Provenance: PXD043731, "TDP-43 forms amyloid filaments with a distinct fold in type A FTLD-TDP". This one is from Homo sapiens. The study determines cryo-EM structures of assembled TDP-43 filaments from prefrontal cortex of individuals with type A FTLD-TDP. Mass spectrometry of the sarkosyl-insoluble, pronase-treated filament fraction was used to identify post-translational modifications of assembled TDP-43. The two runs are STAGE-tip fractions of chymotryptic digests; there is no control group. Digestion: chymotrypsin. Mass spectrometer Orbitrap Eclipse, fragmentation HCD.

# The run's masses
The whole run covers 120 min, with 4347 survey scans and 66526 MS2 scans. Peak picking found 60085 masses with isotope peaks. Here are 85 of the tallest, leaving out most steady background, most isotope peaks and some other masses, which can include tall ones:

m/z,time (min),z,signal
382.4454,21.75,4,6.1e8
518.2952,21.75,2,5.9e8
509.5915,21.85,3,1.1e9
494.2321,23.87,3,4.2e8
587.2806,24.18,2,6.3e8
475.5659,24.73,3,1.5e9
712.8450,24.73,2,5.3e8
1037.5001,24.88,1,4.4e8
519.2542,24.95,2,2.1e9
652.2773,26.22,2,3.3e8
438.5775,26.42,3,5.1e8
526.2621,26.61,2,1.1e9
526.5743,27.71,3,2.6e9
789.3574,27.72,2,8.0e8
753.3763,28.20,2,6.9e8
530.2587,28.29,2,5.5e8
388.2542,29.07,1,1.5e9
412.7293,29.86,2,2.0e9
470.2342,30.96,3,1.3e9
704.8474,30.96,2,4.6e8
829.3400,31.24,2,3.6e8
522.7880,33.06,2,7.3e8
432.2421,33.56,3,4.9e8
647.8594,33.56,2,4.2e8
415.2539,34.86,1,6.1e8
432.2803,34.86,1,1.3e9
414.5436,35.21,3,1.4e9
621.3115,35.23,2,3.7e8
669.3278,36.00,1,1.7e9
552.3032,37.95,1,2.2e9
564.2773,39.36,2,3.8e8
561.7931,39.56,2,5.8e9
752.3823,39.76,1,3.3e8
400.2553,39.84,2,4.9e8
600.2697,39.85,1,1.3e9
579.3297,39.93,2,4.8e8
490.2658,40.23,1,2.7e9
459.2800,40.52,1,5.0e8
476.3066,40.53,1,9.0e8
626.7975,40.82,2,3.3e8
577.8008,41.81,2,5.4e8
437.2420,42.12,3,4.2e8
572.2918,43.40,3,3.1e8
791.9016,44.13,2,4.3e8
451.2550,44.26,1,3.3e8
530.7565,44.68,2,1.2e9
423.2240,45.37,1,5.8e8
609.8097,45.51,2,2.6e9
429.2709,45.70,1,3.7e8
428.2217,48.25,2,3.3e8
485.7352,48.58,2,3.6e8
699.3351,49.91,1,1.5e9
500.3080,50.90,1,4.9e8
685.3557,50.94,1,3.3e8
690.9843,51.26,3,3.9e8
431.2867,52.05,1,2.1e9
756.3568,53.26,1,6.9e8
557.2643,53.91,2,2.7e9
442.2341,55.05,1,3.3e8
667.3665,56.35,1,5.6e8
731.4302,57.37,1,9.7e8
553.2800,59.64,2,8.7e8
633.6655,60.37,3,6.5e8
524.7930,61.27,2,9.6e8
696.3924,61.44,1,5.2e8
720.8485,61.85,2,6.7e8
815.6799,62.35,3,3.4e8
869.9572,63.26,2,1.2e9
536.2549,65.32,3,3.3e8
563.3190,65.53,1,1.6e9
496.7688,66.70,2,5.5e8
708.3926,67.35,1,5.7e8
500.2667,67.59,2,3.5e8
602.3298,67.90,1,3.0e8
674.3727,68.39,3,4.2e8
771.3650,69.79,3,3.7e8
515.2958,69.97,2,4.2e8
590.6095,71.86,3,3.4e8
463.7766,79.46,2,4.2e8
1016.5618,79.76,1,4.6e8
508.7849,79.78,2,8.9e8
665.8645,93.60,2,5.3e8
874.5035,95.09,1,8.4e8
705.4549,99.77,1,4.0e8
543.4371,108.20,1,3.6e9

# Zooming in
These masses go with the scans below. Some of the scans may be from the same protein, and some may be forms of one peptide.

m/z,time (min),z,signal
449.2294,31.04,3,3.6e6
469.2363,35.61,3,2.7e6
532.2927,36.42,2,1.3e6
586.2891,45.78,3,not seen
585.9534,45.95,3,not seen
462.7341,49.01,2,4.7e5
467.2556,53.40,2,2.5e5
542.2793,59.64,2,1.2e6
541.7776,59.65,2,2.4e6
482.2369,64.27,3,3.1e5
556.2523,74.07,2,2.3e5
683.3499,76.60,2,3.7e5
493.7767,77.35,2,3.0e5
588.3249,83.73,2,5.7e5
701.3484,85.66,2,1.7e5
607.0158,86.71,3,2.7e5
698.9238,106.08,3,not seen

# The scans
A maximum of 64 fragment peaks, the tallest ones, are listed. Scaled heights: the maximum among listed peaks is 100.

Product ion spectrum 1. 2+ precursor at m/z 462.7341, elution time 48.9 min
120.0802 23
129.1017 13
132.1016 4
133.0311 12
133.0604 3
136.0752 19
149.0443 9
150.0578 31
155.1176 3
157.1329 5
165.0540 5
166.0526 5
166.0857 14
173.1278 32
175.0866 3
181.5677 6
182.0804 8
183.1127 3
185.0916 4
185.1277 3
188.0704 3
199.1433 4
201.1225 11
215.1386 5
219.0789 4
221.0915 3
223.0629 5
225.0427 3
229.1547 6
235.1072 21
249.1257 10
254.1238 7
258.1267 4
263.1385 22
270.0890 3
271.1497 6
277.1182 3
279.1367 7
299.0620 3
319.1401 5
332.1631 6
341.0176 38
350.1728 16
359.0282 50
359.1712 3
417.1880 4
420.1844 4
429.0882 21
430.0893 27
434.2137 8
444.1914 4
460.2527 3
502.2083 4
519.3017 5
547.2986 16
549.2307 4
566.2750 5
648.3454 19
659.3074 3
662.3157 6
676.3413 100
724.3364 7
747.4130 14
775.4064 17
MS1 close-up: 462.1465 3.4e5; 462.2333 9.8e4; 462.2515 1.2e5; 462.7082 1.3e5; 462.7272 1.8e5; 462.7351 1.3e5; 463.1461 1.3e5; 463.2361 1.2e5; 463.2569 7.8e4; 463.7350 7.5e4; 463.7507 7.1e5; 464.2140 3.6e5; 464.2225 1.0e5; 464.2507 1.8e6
Candidate sequences:
1. NRYLEVM | 99%
Protein: Serine/threonine-protein phosphatase 2A activator (PTPA, Q15257)
Peak labels:
120.0802 23 ?
129.1017 13 ?
132.1016 4 ?
133.0311 12 ?
133.0604 3 ?
136.0752 19 Imm-Y
149.0443 9 ?
150.0578 31 y1
155.1176 3 ?
157.1329 5 ?
165.0540 5 ?
166.0526 5 ?
166.0857 14 ?
173.1278 32 ?
175.0866 3 ?
181.5677 6 ?
182.0804 8 ?
183.1127 3 ?
185.0916 4 ?
185.1277 3 ?
188.0704 3 ?
199.1433 4 ?
201.1225 11 ?
215.1386 5 ?
219.0789 4 ?
221.0915 3 ?
223.0629 5 ?
225.0427 3 ?
229.1547 6 ?
235.1072 21 ?
249.1257 10 y2
254.1238 7 b2-NH3
258.1267 4 ?
263.1385 22 ?
270.0890 3 ?
271.1497 6 b2
277.1182 3 ?
279.1367 7 ?
299.0620 3 ?
319.1401 5 ?
332.1631 6 ?
341.0176 38 ?
350.1728 16 ?
359.0282 50 ?
359.1712 3 ?
417.1880 4 b3-NH3
420.1844 4 ?
429.0882 21 ?
430.0893 27 ?
434.2137 8 b3
444.1914 4 ?
460.2527 3 ?
502.2083 4 ?
519.3017 5 a4
547.2986 16 b4
549.2307 4 ?
566.2750 5 ?
648.3454 19 a5
659.3074 3 b5-NH3
662.3157 6 ?
676.3413 100 b5
724.3364 7 ?
747.4130 14 a6
775.4064 17 b6

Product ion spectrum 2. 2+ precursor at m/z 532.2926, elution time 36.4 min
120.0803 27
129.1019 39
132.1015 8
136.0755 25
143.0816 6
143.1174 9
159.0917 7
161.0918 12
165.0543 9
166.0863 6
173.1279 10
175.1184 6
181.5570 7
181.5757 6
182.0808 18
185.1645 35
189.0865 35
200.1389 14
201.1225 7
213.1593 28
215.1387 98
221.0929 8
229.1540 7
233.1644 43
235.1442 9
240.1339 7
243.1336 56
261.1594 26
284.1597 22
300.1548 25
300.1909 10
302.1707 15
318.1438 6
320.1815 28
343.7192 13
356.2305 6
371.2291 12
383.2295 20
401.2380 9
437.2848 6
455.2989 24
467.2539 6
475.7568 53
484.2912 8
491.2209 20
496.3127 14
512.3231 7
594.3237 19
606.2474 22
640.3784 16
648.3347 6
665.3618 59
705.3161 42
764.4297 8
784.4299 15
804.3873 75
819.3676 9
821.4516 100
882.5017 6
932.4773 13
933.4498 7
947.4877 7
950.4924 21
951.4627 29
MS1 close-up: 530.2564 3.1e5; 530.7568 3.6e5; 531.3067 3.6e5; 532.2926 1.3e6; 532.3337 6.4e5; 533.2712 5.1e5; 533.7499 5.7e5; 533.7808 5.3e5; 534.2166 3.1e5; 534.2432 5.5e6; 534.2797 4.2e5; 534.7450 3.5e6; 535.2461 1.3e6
Candidate sequences:
1. LEGVAKVGQY | 99%
Protein: NADH dehydrogenase [ubiquinone] 1 alpha subcomplex subunit 11 (NDUFA11, Q86Y39)
Peak labels:
120.0803 27 ?
129.1019 39 ?
132.1015 8 ?
136.0755 25 Imm-Y
143.0816 6 ?
143.1174 9 ?
159.0917 7 ?
161.0918 12 ?
165.0543 9 ?
166.0863 6 ?
173.1279 10 ?
175.1184 6 ?
181.5570 7 ?
181.5757 6 ?
182.0808 18 y1
185.1645 35 ?
189.0865 35 ?
200.1389 14 ?
201.1225 7 ?
213.1593 28 ?
215.1387 98 a2
221.0929 8 ?
229.1540 7 ?
233.1644 43 ?
235.1442 9 ?
240.1339 7 ?
243.1336 56 b2
261.1594 26 ?
284.1597 22 ?
300.1548 25 b3
300.1909 10 ?
302.1707 15 ?
318.1438 6 ?
320.1815 28 ?
343.7192 13 ?
356.2305 6 int. GVAK
371.2291 12 ?
383.2295 20 ?
401.2380 9 ?
437.2848 6 ?
455.2989 24 ?
467.2539 6 ?
475.7568 53 ?
484.2912 8 ?
491.2209 20 ?
496.3127 14 ?
512.3231 7 ?
594.3237 19 y5
606.2474 22 ?
640.3784 16 ?
648.3347 6 y6-NH3
665.3618 59 y6
705.3161 42 ?
764.4297 8 y7
784.4299 15 ?
804.3873 75 ?
819.3676 9 ?
821.4516 100 y8
882.5017 6 b9
932.4773 13 y9-H2O
933.4498 7 ?
947.4877 7 ?
950.4924 21 y9
951.4627 29 ?

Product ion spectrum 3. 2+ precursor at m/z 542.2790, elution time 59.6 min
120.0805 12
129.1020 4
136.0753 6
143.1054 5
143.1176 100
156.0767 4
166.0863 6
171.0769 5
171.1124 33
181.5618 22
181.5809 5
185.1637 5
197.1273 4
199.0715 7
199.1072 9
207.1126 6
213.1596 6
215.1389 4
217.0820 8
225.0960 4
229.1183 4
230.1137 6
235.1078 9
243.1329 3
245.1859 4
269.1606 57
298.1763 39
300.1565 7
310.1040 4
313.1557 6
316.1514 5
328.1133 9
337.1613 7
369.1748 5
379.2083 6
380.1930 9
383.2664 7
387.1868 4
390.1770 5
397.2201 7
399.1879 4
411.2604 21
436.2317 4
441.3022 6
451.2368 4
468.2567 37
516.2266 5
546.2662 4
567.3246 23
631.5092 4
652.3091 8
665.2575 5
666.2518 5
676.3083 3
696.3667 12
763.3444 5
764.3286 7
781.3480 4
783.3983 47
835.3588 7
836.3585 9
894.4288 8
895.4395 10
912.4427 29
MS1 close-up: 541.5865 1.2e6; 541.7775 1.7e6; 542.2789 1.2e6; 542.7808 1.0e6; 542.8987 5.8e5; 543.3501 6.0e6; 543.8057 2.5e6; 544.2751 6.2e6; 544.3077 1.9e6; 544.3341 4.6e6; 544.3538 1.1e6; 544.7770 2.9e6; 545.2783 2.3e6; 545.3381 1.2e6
Candidate sequences:
1. GLESEVAQHL via the M+1 peak | 99%
Protein: Glycerol-3-phosphate dehydrogenase, mitochondrial (GPD2, P43304)
Peak labels:
120.0805 12 ?
129.1020 4 ?
136.0753 6 ?
143.1054 5 ?
143.1176 100 a2
156.0767 4 ?
166.0863 6 ?
171.0769 5 ?
171.1124 33 b2
181.5618 22 ?
181.5809 5 ?
185.1637 5 ?
197.1273 4 ?
199.0715 7 int. ES-H2O
199.1072 9 ?
207.1126 6 ?
213.1596 6 ?
215.1389 4 int. LE-CO
217.0820 8 int. ES
225.0960 4 ?
229.1183 4 int. EV
230.1137 6 ?
235.1078 9 ?
243.1329 3 int. LE
245.1859 4 ?
269.1606 57 y2
298.1763 39 ?
300.1565 7 b3
310.1040 4 ?
313.1557 6 ?
316.1514 5 int. SEV
328.1133 9 ?
337.1613 7 int. AQH
369.1748 5 b4-H2O
379.2083 6 y3-H2O
380.1930 9 y3-NH3
383.2664 7 ?
387.1868 4 b4
390.1770 5 ?
397.2201 7 y3
399.1879 4 ?
411.2604 21 ?
436.2317 4 int. VAQH
441.3022 6 ?
451.2368 4 ?
468.2567 37 y4
516.2266 5 b5
546.2662 4 ?
567.3246 23 y5
631.5092 4 ?
652.3091 8 ?
665.2575 5 ?
666.2518 5 ?
676.3083 3 ?
696.3667 12 y6
763.3444 5 ?
764.3286 7 ?
781.3480 4 ?
783.3983 47 y7
835.3588 7 ?
836.3585 9 ?
894.4288 8 y8-H2O
895.4395 10 y8-H2O M+1
912.4427 29 y8

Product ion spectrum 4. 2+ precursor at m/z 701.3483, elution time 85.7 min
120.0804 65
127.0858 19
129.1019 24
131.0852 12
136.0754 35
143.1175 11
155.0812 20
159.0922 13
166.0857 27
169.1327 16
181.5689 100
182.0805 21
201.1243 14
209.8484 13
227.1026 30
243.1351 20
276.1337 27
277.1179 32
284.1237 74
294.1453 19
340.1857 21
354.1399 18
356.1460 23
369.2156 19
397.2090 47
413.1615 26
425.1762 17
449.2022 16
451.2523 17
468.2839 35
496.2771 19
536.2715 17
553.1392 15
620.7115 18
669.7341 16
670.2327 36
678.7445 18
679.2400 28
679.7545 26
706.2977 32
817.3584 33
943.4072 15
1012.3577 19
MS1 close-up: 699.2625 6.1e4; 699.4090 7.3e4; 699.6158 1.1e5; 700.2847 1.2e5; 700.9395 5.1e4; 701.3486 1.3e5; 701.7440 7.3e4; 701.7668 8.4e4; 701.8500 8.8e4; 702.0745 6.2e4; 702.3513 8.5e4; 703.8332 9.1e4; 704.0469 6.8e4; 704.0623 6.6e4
Candidate sequences:
1. GPELVSLGPEEQF | 99%
Protein: Major vault protein (MVP, Q14764)
Peak labels:
120.0804 65 Imm-F
127.0858 19 a2
129.1019 24 ?
131.0852 12 ?
136.0754 35 ?
143.1175 11 ?
155.0812 20 b2
159.0922 13 ?
166.0857 27 y1
169.1327 16 ?
181.5689 100 ?
182.0805 21 ?
201.1243 14 ?
209.8484 13 ?
227.1026 30 ?
243.1351 20 ?
276.1337 27 y2-H2O
277.1179 32 y2-NH3
284.1237 74 b3
294.1453 19 y2
340.1857 21 int. PEL
354.1399 18 ?
356.1460 23 int. PEE
369.2156 19 a4
397.2090 47 b4
413.1615 26 ?
425.1762 17 ?
449.2022 16 ?
451.2523 17 ?
468.2839 35 a5
496.2771 19 b5
536.2715 17 ?
553.1392 15 ?
620.7115 18 ?
669.7341 16 ?
670.2327 36 ?
678.7445 18 ?
679.2400 28 ?
679.7545 26 ?
706.2977 32 y6
817.3584 33 ?
943.4072 15 ?
1012.3577 19 ?

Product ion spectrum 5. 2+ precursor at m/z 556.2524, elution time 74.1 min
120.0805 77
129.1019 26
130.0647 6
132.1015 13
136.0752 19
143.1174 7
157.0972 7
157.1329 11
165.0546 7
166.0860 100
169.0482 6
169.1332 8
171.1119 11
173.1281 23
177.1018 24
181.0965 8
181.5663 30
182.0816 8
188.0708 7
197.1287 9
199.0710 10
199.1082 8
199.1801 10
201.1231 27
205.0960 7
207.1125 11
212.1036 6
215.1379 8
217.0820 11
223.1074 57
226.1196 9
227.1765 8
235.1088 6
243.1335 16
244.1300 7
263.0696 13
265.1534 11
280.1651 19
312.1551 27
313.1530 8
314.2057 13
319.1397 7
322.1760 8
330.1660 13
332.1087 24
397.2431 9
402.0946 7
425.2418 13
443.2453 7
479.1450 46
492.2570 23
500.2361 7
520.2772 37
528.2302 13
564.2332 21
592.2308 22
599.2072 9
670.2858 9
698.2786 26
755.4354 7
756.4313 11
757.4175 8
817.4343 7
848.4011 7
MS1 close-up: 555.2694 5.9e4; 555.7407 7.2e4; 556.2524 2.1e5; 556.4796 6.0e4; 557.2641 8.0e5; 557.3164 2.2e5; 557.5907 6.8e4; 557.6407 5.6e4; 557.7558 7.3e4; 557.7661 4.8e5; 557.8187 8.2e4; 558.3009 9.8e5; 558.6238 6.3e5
Candidate sequences:
1. SEDM[Oxidation]IPTVGF | 99%
Protein: ADP-ribosylation factor-like protein 8B (ARL8B, Q9NVJ2)
Peak labels:
120.0805 77 Imm-F
129.1019 26 ?
130.0647 6 ?
132.1015 13 ?
136.0752 19 ?
143.1174 7 ?
157.0972 7 ?
157.1329 11 ?
165.0546 7 ?
166.0860 100 y1
169.0482 6 ?
169.1332 8 ?
171.1119 11 ?
173.1281 23 ?
177.1018 24 ?
181.0965 8 ?
181.5663 30 ?
182.0816 8 ?
188.0708 7 ?
197.1287 9 ?
199.0710 10 b2-H2O
199.1082 8 ?
199.1801 10 ?
201.1231 27 ?
205.0960 7 y2-H2O
207.1125 11 ?
212.1036 6 ?
215.1379 8 ?
217.0820 11 b2
223.1074 57 y2
226.1196 9 ?
227.1765 8 ?
235.1088 6 ?
243.1335 16 ?
244.1300 7 ?
263.0696 13 ?
265.1534 11 ?
280.1651 19 ?
312.1551 27 ?
313.1530 8 ?
314.2057 13 ?
319.1397 7 ?
322.1760 8 y3
330.1660 13 ?
332.1087 24 b3
397.2431 9 ?
402.0946 7 ?
425.2418 13 ?
443.2453 7 ?
479.1450 46 b4
492.2570 23 ?
500.2361 7 ?
520.2772 37 y5
528.2302 13 b5-CH4SO
564.2332 21 a5
592.2308 22 b5
599.2072 9 ?
670.2858 9 ?
698.2786 26 ?
755.4354 7 ?
756.4313 11 ?
757.4175 8 ?
817.4343 7 ?
848.4011 7 ?

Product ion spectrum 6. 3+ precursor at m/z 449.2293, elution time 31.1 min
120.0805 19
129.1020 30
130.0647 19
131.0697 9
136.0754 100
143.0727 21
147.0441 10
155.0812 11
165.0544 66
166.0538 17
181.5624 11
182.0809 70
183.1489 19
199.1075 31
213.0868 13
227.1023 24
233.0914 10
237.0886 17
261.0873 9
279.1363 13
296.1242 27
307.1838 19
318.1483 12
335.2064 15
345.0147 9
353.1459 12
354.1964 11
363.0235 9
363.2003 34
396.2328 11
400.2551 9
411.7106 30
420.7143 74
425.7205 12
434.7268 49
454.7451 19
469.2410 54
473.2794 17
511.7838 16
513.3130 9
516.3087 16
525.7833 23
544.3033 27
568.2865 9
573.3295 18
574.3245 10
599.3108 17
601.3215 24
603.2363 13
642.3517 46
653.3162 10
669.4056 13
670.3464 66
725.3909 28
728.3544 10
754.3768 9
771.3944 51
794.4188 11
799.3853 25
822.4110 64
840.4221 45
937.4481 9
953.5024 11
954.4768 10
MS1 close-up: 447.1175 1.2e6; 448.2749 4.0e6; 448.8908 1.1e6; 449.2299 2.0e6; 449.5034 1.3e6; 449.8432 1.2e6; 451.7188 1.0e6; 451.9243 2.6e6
Candidate sequences:
1. VREKPDDPLNY | 99%
Protein: NADH dehydrogenase [ubiquinone] 1 alpha subcomplex subunit 11 (NDUFA11, Q86Y39)
Peak labels:
120.0805 19 b2-NH3^2
129.1020 30 ?
130.0647 19 ?
131.0697 9 ?
136.0754 100 Imm-Y
143.0727 21 ?
147.0441 10 ?
155.0812 11 ?
165.0544 66 ?
166.0538 17 ?
181.5624 11 ?
182.0809 70 y1
183.1489 19 ?
199.1075 31 ?
213.0868 13 ?
227.1023 24 ?
233.0914 10 ?
237.0886 17 ?
261.0873 9 ?
279.1363 13 ?
296.1242 27 y2
307.1838 19 ?
318.1483 12 ?
335.2064 15 ?
345.0147 9 ?
353.1459 12 ?
354.1964 11 b6-H2O^2
363.0235 9 ?
363.2003 34 b6^2
396.2328 11 ?
400.2551 9 ?
411.7106 30 b7-H2O^2
420.7143 74 b7^2
425.7205 12 ?
434.7268 49 ?
454.7451 19 ?
469.2410 54 b8^2
473.2794 17 ?
511.7838 16 ?
513.3130 9 b4
516.3087 16 ?
525.7833 23 b9^2
544.3033 27 ?
568.2865 9 ?
573.3295 18 ?
574.3245 10 ?
599.3108 17 ?
601.3215 24 ?
603.2363 13 ?
642.3517 46 ?
653.3162 10 ?
669.4056 13 ?
670.3464 66 ?
725.3909 28 b6
728.3544 10 ?
754.3768 9 ?
771.3944 51 ?
794.4188 11 ?
799.3853 25 ?
822.4110 64 b7-H2O
840.4221 45 b7
937.4481 9 ?
953.5024 11 ?
954.4768 10 ?

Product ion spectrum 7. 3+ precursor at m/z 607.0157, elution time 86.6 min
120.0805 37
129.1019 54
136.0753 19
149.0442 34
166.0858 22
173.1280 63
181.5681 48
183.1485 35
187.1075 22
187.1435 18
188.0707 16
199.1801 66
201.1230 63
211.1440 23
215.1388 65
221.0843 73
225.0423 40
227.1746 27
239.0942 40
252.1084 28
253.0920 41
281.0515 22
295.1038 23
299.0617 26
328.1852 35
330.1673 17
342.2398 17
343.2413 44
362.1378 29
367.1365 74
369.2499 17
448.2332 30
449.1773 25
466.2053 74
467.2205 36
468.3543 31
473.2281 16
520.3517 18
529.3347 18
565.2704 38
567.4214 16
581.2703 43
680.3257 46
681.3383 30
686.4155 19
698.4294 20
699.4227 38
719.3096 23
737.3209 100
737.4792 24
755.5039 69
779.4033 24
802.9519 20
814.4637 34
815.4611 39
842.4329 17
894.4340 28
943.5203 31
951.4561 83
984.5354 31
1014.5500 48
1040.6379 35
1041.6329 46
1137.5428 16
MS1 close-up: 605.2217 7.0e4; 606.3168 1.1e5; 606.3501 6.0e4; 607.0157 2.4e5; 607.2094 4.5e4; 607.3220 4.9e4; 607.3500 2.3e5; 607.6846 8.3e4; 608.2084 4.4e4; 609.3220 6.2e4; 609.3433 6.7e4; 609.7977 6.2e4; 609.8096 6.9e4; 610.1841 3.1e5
Candidate sequences:
1. IIKLVTSIGDVVNHDPV | 99%
Protein: Glycogen phosphorylase, brain form (PYGB, P11216)
Peak labels:
120.0805 37 ?
129.1019 54 ?
136.0753 19 ?
149.0442 34 ?
166.0858 22 ?
173.1280 63 ?
181.5681 48 ?
183.1485 35 ?
187.1075 22 ?
187.1435 18 ?
188.0707 16 ?
199.1801 66 a2
201.1230 63 ?
211.1440 23 ?
215.1388 65 y2
221.0843 73 ?
225.0423 40 ?
227.1746 27 b2
239.0942 40 ?
252.1084 28 ?
253.0920 41 ?
281.0515 22 ?
295.1038 23 ?
299.0617 26 ?
328.1852 35 ?
330.1673 17 y3
342.2398 17 ?
343.2413 44 ?
362.1378 29 ?
367.1365 74 int. NHD
369.2499 17 b7-H2O^2
448.2332 30 ?
449.1773 25 ?
466.2053 74 int. VNHD
467.2205 36 y4
468.3543 31 b4
473.2281 16 ?
520.3517 18 ?
529.3347 18 ?
565.2704 38 ?
567.4214 16 b5
581.2703 43 y5
680.3257 46 y6
681.3383 30 ?
686.4155 19 ?
698.4294 20 ?
699.4227 38 ?
719.3096 23 ?
737.3209 100 ?
737.4792 24 b7-H2O
755.5039 69 b7
779.4033 24 y7
802.9519 20 b15^2
814.4637 34 ?
815.4611 39 ?
842.4329 17 ?
894.4340 28 y8
943.5203 31 ?
951.4561 83 y9
984.5354 31 ?
1014.5500 48 ?
1040.6379 35 b10
1041.6329 46 ?
1137.5428 16 ?

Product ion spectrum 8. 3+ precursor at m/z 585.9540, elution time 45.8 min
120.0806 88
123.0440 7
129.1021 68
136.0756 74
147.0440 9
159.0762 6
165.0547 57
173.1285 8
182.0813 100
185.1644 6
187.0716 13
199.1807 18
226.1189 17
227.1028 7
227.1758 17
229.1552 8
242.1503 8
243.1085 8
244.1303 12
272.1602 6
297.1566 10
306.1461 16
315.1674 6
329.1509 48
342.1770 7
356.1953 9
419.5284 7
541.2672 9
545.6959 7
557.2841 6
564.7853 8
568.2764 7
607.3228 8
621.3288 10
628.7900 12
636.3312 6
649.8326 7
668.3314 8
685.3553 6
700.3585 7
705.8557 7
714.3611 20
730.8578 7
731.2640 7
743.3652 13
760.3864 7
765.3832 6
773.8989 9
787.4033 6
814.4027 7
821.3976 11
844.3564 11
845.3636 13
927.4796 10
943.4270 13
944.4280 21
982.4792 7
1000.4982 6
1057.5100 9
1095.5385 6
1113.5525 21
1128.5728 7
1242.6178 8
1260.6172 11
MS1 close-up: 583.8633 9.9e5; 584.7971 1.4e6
Candidate sequences:
1. ADKPETTKEQLGEFY | 99%
Protein: Alpha-1-acid glycoprotein 2 (ORM2, P19652) (or a close relative)
Peak labels:
120.0806 88 Imm-F
123.0440 7 ?
129.1021 68 ?
136.0756 74 Imm-Y
147.0440 9 ?
159.0762 6 a2
165.0547 57 ?
173.1285 8 ?
182.0813 100 y1
185.1644 6 ?
187.0716 13 b2
199.1807 18 ?
226.1189 17 ?
227.1028 7 int. PE
227.1758 17 ?
229.1552 8 ?
242.1503 8 int. QL
243.1085 8 ?
244.1303 12 int. DK
272.1602 6 ?
297.1566 10 b3-H2O
306.1461 16 ?
315.1674 6 b3
329.1509 48 y2
342.1770 7 ?
356.1953 9 ?
419.5284 7 ?
541.2672 9 b5
545.6959 7 ?
557.2841 6 ?
564.7853 8 b10^2
568.2764 7 ?
607.3228 8 ?
621.3288 10 b11^2
628.7900 12 ?
636.3312 6 ?
649.8326 7 b12^2
668.3314 8 ?
685.3553 6 ?
700.3585 7 ?
705.8557 7 b13-NH3^2
714.3611 20 b13^2
730.8578 7 ?
731.2640 7 ?
743.3652 13 b7
760.3864 7 ?
765.3832 6 ?
773.8989 9 ?
787.4033 6 ?
814.4027 7 ?
821.3976 11 ?
844.3564 11 ?
845.3636 13 ?
927.4796 10 ?
943.4270 13 ?
944.4280 21 ?
982.4792 7 b9-H2O
1000.4982 6 b9
1057.5100 9 ?
1095.5385 6 ?
1113.5525 21 ?
1128.5728 7 b10
1242.6178 8 ?
1260.6172 11 ?

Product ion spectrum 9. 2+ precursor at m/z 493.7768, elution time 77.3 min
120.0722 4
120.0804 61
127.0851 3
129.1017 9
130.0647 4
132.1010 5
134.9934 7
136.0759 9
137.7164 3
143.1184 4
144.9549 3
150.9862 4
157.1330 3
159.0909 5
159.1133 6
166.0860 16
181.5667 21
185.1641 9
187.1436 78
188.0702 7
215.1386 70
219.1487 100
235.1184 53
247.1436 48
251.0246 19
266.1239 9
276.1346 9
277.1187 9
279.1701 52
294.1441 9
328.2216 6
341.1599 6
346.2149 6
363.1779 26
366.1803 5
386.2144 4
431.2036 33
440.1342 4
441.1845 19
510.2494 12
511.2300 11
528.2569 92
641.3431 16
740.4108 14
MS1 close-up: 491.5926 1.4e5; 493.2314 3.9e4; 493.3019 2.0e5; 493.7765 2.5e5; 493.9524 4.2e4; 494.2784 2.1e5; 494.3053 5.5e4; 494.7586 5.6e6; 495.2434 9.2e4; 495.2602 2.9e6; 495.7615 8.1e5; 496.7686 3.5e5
Candidate sequences:
1. VFVIPHQF | 99%
Protein: Glycerol-3-phosphate dehydrogenase 1-like protein (GPD1L, Q8N335)
Peak labels:
120.0722 4 ?
120.0804 61 Imm-F
127.0851 3 ?
129.1017 9 ?
130.0647 4 ?
132.1010 5 ?
134.9934 7 ?
136.0759 9 ?
137.7164 3 ?
143.1184 4 ?
144.9549 3 ?
150.9862 4 ?
157.1330 3 ?
159.0909 5 ?
159.1133 6 ?
166.0860 16 y1
181.5667 21 ?
185.1641 9 ?
187.1436 78 ?
188.0702 7 ?
215.1386 70 ?
219.1487 100 a2
235.1184 53 int. PH
247.1436 48 b2
251.0246 19 ?
266.1239 9 int. HQ
276.1346 9 y2-H2O
277.1187 9 y2-NH3
279.1701 52 ?
294.1441 9 y2
328.2216 6 ?
341.1599 6 ?
346.2149 6 b3
363.1779 26 int. PHQ
366.1803 5 ?
386.2144 4 ?
431.2036 33 y3
440.1342 4 ?
441.1845 19 ?
510.2494 12 y4-H2O
511.2300 11 y4-NH3
528.2569 92 y4
641.3431 16 y5
740.4108 14 y6

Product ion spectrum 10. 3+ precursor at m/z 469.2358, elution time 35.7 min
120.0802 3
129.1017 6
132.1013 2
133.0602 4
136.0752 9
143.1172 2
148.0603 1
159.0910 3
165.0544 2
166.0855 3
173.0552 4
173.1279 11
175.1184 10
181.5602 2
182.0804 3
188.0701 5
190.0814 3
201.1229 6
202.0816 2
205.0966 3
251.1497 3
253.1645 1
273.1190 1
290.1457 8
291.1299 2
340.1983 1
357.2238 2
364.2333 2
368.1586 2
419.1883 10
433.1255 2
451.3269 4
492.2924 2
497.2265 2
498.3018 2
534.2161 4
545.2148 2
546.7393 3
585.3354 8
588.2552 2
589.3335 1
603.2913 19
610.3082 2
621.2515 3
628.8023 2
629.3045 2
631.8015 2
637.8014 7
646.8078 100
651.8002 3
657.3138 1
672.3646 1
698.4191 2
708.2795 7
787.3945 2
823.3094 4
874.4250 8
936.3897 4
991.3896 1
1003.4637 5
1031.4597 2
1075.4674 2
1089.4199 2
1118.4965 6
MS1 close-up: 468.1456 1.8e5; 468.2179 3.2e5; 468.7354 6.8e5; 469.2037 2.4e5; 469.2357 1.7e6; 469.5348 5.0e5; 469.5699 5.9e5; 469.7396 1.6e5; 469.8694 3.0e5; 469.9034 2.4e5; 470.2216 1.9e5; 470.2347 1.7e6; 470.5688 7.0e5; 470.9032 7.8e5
Candidate sequences:
1. ISLRIDSSDEDR | 98%
Protein: Synaptojanin-1 (SYNJ1, O43426)
Peak labels:
120.0802 3 ?
129.1017 6 ?
132.1013 2 ?
133.0602 4 ?
136.0752 9 ?
143.1172 2 ?
148.0603 1 ?
159.0910 3 ?
165.0544 2 ?
166.0855 3 ?
173.0552 4 ?
173.1279 11 a2
175.1184 10 y1
181.5602 2 ?
182.0804 3 ?
188.0701 5 ?
190.0814 3 ?
201.1229 6 b2
202.0816 2 ?
205.0966 3 ?
251.1497 3 ?
253.1645 1 ?
273.1190 1 y2-NH3
290.1457 8 y2
291.1299 2 ?
340.1983 1 ?
357.2238 2 int. SLR
364.2333 2 ?
368.1586 2 ?
419.1883 10 y3
433.1255 2 ?
451.3269 4 ?
492.2924 2 ?
497.2265 2 ?
498.3018 2 int. LRID
534.2161 4 y4
545.2148 2 ?
546.7393 3 ?
585.3354 8 ?
588.2552 2 ?
589.3335 1 ?
603.2913 19 y10^2
610.3082 2 ?
621.2515 3 y5
628.8023 2 ?
629.3045 2 ?
631.8015 2 ?
637.8014 7 y11-H2O^2
646.8078 100 y11^2
651.8002 3 ?
657.3138 1 ?
672.3646 1 ?
698.4191 2 b6
708.2795 7 y6
787.3945 2 ?
823.3094 4 y7
874.4250 8 ?
936.3897 4 y8
991.3896 1 ?
1003.4637 5 ?
1031.4597 2 ?
1075.4674 2 y9-NH3
1089.4199 2 ?
1118.4965 6 ?

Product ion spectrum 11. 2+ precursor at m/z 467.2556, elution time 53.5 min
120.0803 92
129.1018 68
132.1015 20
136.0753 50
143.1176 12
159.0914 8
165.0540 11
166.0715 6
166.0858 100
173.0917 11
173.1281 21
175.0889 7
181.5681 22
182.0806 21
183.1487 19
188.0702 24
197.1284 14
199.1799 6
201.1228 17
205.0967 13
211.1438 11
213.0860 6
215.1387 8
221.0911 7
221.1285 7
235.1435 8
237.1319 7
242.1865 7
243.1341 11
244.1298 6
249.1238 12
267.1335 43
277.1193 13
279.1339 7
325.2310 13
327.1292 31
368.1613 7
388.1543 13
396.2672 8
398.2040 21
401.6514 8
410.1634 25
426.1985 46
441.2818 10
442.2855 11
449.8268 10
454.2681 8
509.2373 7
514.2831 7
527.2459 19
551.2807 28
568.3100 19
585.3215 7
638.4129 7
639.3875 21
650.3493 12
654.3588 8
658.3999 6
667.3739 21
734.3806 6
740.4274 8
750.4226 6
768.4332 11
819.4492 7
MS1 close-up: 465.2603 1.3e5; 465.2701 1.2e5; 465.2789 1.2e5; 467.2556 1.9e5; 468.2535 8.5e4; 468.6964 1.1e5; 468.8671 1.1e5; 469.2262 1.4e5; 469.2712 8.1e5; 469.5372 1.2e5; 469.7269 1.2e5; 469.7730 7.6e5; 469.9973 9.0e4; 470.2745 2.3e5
Candidate sequences:
1. KLPDNVTF | 99%
Protein: Sorbitol dehydrogenase (SORD, Q00796)
Peak labels:
120.0803 92 Imm-F
129.1018 68 ?
132.1015 20 ?
136.0753 50 ?
143.1176 12 ?
159.0914 8 ?
165.0540 11 ?
166.0715 6 ?
166.0858 100 y1
173.0917 11 ?
173.1281 21 ?
175.0889 7 ?
181.5681 22 ?
182.0806 21 ?
183.1487 19 ?
188.0702 24 ?
197.1284 14 ?
199.1799 6 ?
201.1228 17 ?
205.0967 13 ?
211.1438 11 ?
213.0860 6 ?
215.1387 8 ?
221.0911 7 ?
221.1285 7 ?
235.1435 8 ?
237.1319 7 ?
242.1865 7 b2
243.1341 11 ?
244.1298 6 ?
249.1238 12 y2-H2O
267.1335 43 y2
277.1193 13 ?
279.1339 7 ?
325.2310 13 ?
327.1292 31 int. PDN
368.1613 7 ?
388.1543 13 ?
396.2672 8 ?
398.2040 21 ?
401.6514 8 ?
410.1634 25 ?
426.1985 46 int. PDNV
441.2818 10 ?
442.2855 11 ?
449.8268 10 ?
454.2681 8 b4
509.2373 7 ?
514.2831 7 ?
527.2459 19 int. PDNVT
551.2807 28 b5-NH3
568.3100 19 b5
585.3215 7 ?
638.4129 7 ?
639.3875 21 a6
650.3493 12 b6-NH3
654.3588 8 ?
658.3999 6 ?
667.3739 21 b6
734.3806 6 ?
740.4274 8 a7
750.4226 6 b7-H2O
768.4332 11 b7
819.4492 7 ?

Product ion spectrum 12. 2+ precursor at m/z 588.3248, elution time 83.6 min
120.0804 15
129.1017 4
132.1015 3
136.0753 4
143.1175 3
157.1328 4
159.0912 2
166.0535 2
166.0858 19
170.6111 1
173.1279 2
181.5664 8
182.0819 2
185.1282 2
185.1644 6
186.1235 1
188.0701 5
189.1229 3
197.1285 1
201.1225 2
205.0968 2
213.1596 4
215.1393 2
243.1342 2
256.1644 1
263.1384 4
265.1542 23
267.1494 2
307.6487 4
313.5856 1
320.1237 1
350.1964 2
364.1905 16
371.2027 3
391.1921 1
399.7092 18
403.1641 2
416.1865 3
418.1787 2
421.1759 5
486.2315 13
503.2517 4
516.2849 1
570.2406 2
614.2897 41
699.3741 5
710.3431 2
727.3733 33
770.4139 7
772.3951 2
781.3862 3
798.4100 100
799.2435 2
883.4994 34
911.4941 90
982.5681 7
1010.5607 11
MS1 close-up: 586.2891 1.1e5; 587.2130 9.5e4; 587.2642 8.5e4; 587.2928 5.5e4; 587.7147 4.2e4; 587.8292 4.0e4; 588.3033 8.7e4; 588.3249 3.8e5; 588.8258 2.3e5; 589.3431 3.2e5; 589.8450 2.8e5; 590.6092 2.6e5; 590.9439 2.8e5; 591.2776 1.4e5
Candidate sequences:
1. RVDDQIAIVF | 99%
Protein: Serine/threonine-protein phosphatase 2A activator (PTPA, Q15257)
Peak labels:
120.0804 15 Imm-F
129.1017 4 ?
132.1015 3 ?
136.0753 4 ?
143.1175 3 ?
157.1328 4 int. IA-CO
159.0912 2 ?
166.0535 2 ?
166.0858 19 y1
170.6111 1 ?
173.1279 2 ?
181.5664 8 ?
182.0819 2 ?
185.1282 2 int. IA
185.1644 6 int. IV-CO
186.1235 1 ?
188.0701 5 ?
189.1229 3 ?
197.1285 1 ?
201.1225 2 ?
205.0968 2 ?
213.1596 4 int. IV
215.1393 2 ?
243.1342 2 ?
256.1644 1 ?
263.1384 4 ?
265.1542 23 y2
267.1494 2 ?
307.6487 4 b5^2
313.5856 1 ?
320.1237 1 ?
350.1964 2 ?
364.1905 16 b6^2
371.2027 3 b3
391.1921 1 b7-NH3^2
399.7092 18 b7^2
403.1641 2 ?
416.1865 3 ?
418.1787 2 ?
421.1759 5 ?
486.2315 13 b4
503.2517 4 ?
516.2849 1 ?
570.2406 2 ?
614.2897 41 b5
699.3741 5 a6
710.3431 2 b6-NH3
727.3733 33 b6
770.4139 7 a7
772.3951 2 ?
781.3862 3 b7-NH3
798.4100 100 b7
799.2435 2 ?
883.4994 34 a8
911.4941 90 b8
982.5681 7 a9
1010.5607 11 b9

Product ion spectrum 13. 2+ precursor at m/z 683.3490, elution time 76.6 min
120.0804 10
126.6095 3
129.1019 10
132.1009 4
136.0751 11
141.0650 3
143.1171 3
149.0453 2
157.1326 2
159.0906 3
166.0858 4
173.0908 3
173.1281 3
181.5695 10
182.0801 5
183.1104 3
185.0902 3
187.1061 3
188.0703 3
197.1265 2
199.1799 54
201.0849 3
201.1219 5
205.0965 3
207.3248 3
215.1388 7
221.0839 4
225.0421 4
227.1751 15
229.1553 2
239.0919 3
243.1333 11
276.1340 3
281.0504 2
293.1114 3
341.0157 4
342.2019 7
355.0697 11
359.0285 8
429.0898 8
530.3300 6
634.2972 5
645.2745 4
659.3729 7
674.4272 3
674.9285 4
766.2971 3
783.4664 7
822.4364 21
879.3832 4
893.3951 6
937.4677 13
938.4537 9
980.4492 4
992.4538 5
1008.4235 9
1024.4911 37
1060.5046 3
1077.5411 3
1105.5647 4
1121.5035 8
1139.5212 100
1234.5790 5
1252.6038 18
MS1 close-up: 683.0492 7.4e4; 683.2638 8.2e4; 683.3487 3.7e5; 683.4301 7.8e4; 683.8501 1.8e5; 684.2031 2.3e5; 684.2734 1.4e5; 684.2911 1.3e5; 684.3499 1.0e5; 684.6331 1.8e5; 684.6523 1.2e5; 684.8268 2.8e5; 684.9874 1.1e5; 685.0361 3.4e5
Candidate sequences:
1. LLDSDYERIEL | 99%
Protein: Myotubularin-related protein 5 (SBF1, O95248)
Peak labels:
120.0804 10 ?
126.6095 3 ?
129.1019 10 ?
132.1009 4 y1
136.0751 11 Imm-Y
141.0650 3 ?
143.1171 3 ?
149.0453 2 ?
157.1326 2 ?
159.0906 3 ?
166.0858 4 ?
173.0908 3 ?
173.1281 3 ?
181.5695 10 ?
182.0801 5 ?
183.1104 3 ?
185.0902 3 ?
187.1061 3 ?
188.0703 3 ?
197.1265 2 ?
199.1799 54 a2
201.0849 3 ?
201.1219 5 ?
205.0965 3 ?
207.3248 3 ?
215.1388 7 ?
221.0839 4 ?
225.0421 4 ?
227.1751 15 b2
229.1553 2 ?
239.0919 3 ?
243.1333 11 y2-H2O
276.1340 3 ?
281.0504 2 ?
293.1114 3 int. YE
341.0157 4 ?
342.2019 7 b3
355.0697 11 ?
359.0285 8 ?
429.0898 8 ?
530.3300 6 y4
634.2972 5 ?
645.2745 4 ?
659.3729 7 y5
674.4272 3 ?
674.9285 4 ?
766.2971 3 ?
783.4664 7 ?
822.4364 21 y6
879.3832 4 ?
893.3951 6 ?
937.4677 13 y7
938.4537 9 ?
980.4492 4 ?
992.4538 5 b8
1008.4235 9 ?
1024.4911 37 y8
1060.5046 3 ?
1077.5411 3 ?
1105.5647 4 b9
1121.5035 8 y9-H2O
1139.5212 100 y9
1234.5790 5 b10
1252.6038 18 y10

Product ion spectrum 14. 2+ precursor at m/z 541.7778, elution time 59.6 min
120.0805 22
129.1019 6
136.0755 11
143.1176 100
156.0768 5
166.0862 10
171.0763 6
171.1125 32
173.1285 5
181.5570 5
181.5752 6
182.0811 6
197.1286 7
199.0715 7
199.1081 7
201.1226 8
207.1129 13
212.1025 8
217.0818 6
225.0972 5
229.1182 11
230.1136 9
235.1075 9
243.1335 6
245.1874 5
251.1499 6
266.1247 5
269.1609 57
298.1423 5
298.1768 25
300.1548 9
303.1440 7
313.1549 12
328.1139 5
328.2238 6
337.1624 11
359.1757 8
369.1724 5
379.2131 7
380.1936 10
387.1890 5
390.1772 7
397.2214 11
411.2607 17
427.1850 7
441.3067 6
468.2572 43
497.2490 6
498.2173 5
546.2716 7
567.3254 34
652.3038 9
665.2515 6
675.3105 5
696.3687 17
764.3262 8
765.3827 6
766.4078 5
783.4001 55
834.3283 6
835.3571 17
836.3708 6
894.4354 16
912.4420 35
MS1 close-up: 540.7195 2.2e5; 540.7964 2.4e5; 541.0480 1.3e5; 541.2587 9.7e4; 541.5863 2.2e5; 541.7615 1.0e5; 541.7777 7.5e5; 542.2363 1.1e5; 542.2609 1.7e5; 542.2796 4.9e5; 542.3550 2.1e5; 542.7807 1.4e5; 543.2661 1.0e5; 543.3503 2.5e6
Candidate sequences:
1. GLESEVAQHL | 99%
Protein: Glycerol-3-phosphate dehydrogenase, mitochondrial (GPD2, P43304)
Peak labels:
120.0805 22 ?
129.1019 6 ?
136.0755 11 ?
143.1176 100 a2
156.0768 5 ?
166.0862 10 ?
171.0763 6 ?
171.1125 32 b2
173.1285 5 ?
181.5570 5 ?
181.5752 6 ?
182.0811 6 ?
197.1286 7 ?
199.0715 7 int. ES-H2O
199.1081 7 ?
201.1226 8 int. EV-CO
207.1129 13 ?
212.1025 8 ?
217.0818 6 int. ES
225.0972 5 ?
229.1182 11 int. EV
230.1136 9 ?
235.1075 9 ?
243.1335 6 int. LE
245.1874 5 ?
251.1499 6 y2-H2O
266.1247 5 int. QH
269.1609 57 y2
298.1423 5 ?
298.1768 25 ?
300.1548 9 b3
303.1440 7 ?
313.1549 12 ?
328.1139 5 ?
328.2238 6 ?
337.1624 11 int. AQH
359.1757 8 ?
369.1724 5 ?
379.2131 7 ?
380.1936 10 y3-NH3
387.1890 5 b4
390.1772 7 ?
397.2214 11 y3
411.2607 17 ?
427.1850 7 ?
441.3067 6 ?
468.2572 43 y4
497.2490 6 ?
498.2173 5 b5-H2O
546.2716 7 ?
567.3254 34 y5
652.3038 9 ?
665.2515 6 ?
675.3105 5 ?
696.3687 17 y6
764.3262 8 ?
765.3827 6 y7-H2O
766.4078 5 ?
783.4001 55 y7
834.3283 6 ?
835.3571 17 ?
836.3708 6 ?
894.4354 16 y8-H2O
912.4420 35 y8

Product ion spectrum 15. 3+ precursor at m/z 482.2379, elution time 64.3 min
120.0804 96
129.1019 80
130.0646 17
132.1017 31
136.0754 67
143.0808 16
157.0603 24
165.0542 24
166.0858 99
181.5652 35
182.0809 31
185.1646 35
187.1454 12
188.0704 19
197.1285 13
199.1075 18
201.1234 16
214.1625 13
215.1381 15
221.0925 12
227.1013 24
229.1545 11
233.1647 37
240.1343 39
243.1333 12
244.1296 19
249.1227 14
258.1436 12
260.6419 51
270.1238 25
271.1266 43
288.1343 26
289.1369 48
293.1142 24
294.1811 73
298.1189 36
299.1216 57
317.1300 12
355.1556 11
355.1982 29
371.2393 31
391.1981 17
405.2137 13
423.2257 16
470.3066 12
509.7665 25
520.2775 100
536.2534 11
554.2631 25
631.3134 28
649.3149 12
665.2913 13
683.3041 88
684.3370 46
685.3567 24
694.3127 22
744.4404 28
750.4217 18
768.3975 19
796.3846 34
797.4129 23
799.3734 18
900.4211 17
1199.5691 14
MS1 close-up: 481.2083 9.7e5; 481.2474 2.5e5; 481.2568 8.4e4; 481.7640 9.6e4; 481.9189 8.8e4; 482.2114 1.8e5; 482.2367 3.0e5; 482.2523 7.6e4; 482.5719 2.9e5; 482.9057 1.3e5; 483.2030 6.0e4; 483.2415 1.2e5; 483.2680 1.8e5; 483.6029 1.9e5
Candidate sequences:
1. KDFYELEPEKF | 99%
Protein: Glycogen phosphorylase, brain form (PYGB, P11216)
Peak labels:
120.0804 96 Imm-F
129.1019 80 ?
130.0646 17 ?
132.1017 31 ?
136.0754 67 Imm-Y
143.0808 16 ?
157.0603 24 ?
165.0542 24 ?
166.0858 99 y1
181.5652 35 ?
182.0809 31 ?
185.1646 35 ?
187.1454 12 ?
188.0704 19 ?
197.1285 13 ?
199.1075 18 ?
201.1234 16 ?
214.1625 13 ?
215.1381 15 int. EL-CO
221.0925 12 ?
227.1013 24 b2-NH3
229.1545 11 ?
233.1647 37 ?
240.1343 39 int. EK-H2O
243.1333 12 int. EL
244.1296 19 b2
249.1227 14 ?
258.1436 12 int. EK
260.6419 51 y4^2
270.1238 25 ?
271.1266 43 ?
288.1343 26 ?
289.1369 48 ?
293.1142 24 int. YE
294.1811 73 y2
298.1189 36 ?
299.1216 57 ?
317.1300 12 ?
355.1556 11 ?
355.1982 29 int. PEK
371.2393 31 ?
391.1981 17 b3
405.2137 13 y3-H2O
423.2257 16 y3
470.3066 12 ?
509.7665 25 ?
520.2775 100 y4
536.2534 11 b4-H2O
554.2631 25 b4
631.3134 28 y5-H2O
649.3149 12 y5
665.2913 13 b5-H2O
683.3041 88 b5
684.3370 46 ?
685.3567 24 ?
694.3127 22 ?
744.4404 28 ?
750.4217 18 ?
768.3975 19 a6
796.3846 34 b6
797.4129 23 ?
799.3734 18 ?
900.4211 17 ?
1199.5691 14 ?

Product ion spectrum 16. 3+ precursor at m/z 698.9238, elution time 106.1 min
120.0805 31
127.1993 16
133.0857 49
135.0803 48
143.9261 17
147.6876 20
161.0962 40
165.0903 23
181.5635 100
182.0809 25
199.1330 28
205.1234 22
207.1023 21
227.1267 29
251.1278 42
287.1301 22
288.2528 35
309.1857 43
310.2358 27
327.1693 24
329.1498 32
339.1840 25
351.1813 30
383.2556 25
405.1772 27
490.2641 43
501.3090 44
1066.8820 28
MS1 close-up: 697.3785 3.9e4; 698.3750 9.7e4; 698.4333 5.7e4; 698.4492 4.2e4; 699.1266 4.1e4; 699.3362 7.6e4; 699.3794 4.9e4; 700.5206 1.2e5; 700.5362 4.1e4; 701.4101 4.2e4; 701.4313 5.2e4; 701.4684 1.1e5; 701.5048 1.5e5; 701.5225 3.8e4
Candidate sequences: not identified

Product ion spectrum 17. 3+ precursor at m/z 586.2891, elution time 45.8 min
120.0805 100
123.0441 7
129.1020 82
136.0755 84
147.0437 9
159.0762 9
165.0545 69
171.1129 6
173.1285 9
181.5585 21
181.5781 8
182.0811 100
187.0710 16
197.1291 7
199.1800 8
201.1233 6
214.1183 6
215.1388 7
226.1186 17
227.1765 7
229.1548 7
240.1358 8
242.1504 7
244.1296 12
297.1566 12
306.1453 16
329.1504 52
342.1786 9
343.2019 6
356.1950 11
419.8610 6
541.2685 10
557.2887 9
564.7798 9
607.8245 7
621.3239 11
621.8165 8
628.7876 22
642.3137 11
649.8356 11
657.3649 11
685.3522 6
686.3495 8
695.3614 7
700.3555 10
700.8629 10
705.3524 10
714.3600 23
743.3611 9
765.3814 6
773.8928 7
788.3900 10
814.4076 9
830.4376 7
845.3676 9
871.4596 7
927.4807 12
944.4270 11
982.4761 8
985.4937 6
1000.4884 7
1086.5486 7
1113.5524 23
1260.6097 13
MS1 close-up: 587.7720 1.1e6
Candidate sequences:
1. ADKPETTKEQLGEFY via the M+1 peak | 99%
Protein: Alpha-1-acid glycoprotein 2 (ORM2, P19652) (or a close relative)
Peak labels:
120.0805 100 Imm-F
123.0441 7 ?
129.1020 82 ?
136.0755 84 Imm-Y
147.0437 9 ?
159.0762 9 a2
165.0545 69 ?
171.1129 6 int. LG
173.1285 9 ?
181.5585 21 ?
181.5781 8 ?
182.0811 100 y1
187.0710 16 b2
197.1291 7 ?
199.1800 8 ?
201.1233 6 ?
214.1183 6 ?
215.1388 7 ?
226.1186 17 ?
227.1765 7 ?
229.1548 7 ?
240.1358 8 ?
242.1504 7 int. QL
244.1296 12 int. DK
297.1566 12 b3-H2O
306.1453 16 ?
329.1504 52 y2
342.1786 9 ?
343.2019 6 ?
356.1950 11 ?
419.8610 6 ?
541.2685 10 b5
557.2887 9 ?
564.7798 9 b10^2
607.8245 7 ?
621.3239 11 b11^2
621.8165 8 ?
628.7876 22 ?
642.3137 11 b6
649.8356 11 b12^2
657.3649 11 ?
685.3522 6 ?
686.3495 8 ?
695.3614 7 ?
700.3555 10 ?
700.8629 10 ?
705.3524 10 b13-H2O^2
714.3600 23 b13^2
743.3611 9 b7
765.3814 6 ?
773.8928 7 ?
788.3900 10 ?
814.4076 9 ?
830.4376 7 ?
845.3676 9 ?
871.4596 7 b8
927.4807 12 ?
944.4270 11 ?
982.4761 8 b9-H2O
985.4937 6 ?
1000.4884 7 b9
1086.5486 7 ?
1113.5524 23 ?
1260.6097 13 ?

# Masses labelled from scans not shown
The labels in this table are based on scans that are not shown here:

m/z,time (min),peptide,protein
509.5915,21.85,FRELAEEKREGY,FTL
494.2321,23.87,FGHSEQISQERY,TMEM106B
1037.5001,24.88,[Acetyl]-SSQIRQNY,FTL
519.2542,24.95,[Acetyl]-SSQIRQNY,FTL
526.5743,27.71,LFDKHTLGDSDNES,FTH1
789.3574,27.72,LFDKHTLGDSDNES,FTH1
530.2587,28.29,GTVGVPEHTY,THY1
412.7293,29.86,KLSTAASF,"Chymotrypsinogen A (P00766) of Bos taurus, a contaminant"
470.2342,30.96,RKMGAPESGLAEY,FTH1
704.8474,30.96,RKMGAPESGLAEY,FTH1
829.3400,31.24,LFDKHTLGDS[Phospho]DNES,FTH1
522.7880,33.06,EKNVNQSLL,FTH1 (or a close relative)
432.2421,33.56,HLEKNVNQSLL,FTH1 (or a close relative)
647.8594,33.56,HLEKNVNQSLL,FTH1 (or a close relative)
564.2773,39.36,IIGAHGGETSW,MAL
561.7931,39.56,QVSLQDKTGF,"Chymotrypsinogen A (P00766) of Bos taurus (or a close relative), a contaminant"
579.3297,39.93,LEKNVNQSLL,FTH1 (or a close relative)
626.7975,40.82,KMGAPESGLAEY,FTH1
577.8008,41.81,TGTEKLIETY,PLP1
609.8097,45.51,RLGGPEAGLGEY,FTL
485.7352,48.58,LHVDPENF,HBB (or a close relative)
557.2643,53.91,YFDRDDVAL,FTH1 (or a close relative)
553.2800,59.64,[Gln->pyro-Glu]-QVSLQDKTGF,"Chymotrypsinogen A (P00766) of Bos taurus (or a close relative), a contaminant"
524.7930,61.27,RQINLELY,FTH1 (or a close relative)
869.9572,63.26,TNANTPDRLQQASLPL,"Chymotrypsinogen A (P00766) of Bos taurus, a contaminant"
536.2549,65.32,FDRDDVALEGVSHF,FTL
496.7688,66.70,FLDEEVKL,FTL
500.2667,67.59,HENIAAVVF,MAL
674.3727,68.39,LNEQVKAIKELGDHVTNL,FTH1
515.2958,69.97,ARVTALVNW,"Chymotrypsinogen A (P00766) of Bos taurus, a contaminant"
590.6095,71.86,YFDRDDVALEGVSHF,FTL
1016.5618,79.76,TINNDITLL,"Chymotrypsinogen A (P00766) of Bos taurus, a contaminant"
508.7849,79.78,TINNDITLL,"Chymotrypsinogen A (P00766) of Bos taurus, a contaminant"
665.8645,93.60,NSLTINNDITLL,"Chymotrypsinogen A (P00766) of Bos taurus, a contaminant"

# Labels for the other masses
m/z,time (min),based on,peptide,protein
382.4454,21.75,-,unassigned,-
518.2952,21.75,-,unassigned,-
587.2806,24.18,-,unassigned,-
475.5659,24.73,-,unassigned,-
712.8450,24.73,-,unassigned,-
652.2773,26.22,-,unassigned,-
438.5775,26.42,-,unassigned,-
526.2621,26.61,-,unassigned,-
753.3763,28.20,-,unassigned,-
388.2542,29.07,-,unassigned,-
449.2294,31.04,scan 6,VREKPDDPLNY,NDUFA11
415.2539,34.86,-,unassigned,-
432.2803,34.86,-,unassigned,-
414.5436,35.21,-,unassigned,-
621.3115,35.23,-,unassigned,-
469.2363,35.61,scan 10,ISLRIDSSDEDR,SYNJ1
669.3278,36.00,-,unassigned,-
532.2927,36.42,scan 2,LEGVAKVGQY,NDUFA11
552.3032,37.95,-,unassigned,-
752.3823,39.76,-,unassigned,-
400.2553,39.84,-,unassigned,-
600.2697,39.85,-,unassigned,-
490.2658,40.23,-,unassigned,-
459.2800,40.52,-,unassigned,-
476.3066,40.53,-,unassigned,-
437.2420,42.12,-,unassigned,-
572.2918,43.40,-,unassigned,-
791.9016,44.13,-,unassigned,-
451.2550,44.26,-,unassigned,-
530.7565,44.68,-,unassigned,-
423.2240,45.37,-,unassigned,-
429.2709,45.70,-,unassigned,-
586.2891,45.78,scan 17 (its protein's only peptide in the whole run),ADKPETTKEQLGEFY via the M+1 peak,ORM2 (or a close relative) (rests on one peptide)
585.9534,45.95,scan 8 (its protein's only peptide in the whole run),ADKPETTKEQLGEFY,ORM2 (or a close relative) (rests on one peptide)
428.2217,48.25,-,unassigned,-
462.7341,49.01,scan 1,NRYLEVM,PTPA
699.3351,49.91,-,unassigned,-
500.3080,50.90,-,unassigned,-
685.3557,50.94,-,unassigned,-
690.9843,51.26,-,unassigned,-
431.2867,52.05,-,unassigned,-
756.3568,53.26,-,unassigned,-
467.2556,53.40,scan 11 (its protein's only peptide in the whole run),KLPDNVTF,SORD (rests on one peptide)
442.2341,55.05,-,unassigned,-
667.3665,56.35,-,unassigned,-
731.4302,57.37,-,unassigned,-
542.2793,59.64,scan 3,GLESEVAQHL via the M+1 peak,GPD2
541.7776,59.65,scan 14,GLESEVAQHL,GPD2
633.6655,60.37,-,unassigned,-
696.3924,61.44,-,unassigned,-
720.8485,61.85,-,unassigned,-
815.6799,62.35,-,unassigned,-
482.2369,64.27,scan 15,KDFYELEPEKF,PYGB
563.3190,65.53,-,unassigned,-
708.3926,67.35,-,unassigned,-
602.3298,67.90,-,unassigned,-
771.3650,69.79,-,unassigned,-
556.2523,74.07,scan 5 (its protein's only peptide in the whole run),SEDM[Oxidation]IPTVGF,ARL8B (rests on one peptide)
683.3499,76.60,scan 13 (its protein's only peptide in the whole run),LLDSDYERIEL,SBF1 (rests on one peptide)
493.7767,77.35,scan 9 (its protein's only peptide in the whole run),VFVIPHQF,GPD1L (rests on one peptide)
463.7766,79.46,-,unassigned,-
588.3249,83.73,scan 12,RVDDQIAIVF,PTPA
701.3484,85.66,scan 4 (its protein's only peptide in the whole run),GPELVSLGPEEQF,MVP (rests on one peptide)
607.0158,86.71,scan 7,IIKLVTSIGDVVNHDPV,PYGB
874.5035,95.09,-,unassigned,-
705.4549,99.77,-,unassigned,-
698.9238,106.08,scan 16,unassigned,-
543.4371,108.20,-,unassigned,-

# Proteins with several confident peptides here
- Scans 1 and 12: 2 peptides of Serine/threonine-protein phosphatase 2A activator (PTPA, Q15257). These scans cover residues 208-217 and 221-227 of its 358 residues.
- Scans 2 and 6: 2 peptides of NADH dehydrogenase [ubiquinone] 1 alpha subcomplex subunit 11 (NDUFA11, Q86Y39). These scans cover residues 50-59 and 80-90 of its 141 residues.
- Scans 7 and 15: 2 peptides of Glycogen phosphorylase, brain form (PYGB, P11216). These scans cover residues 470-480 and 620-636 of its 843 residues.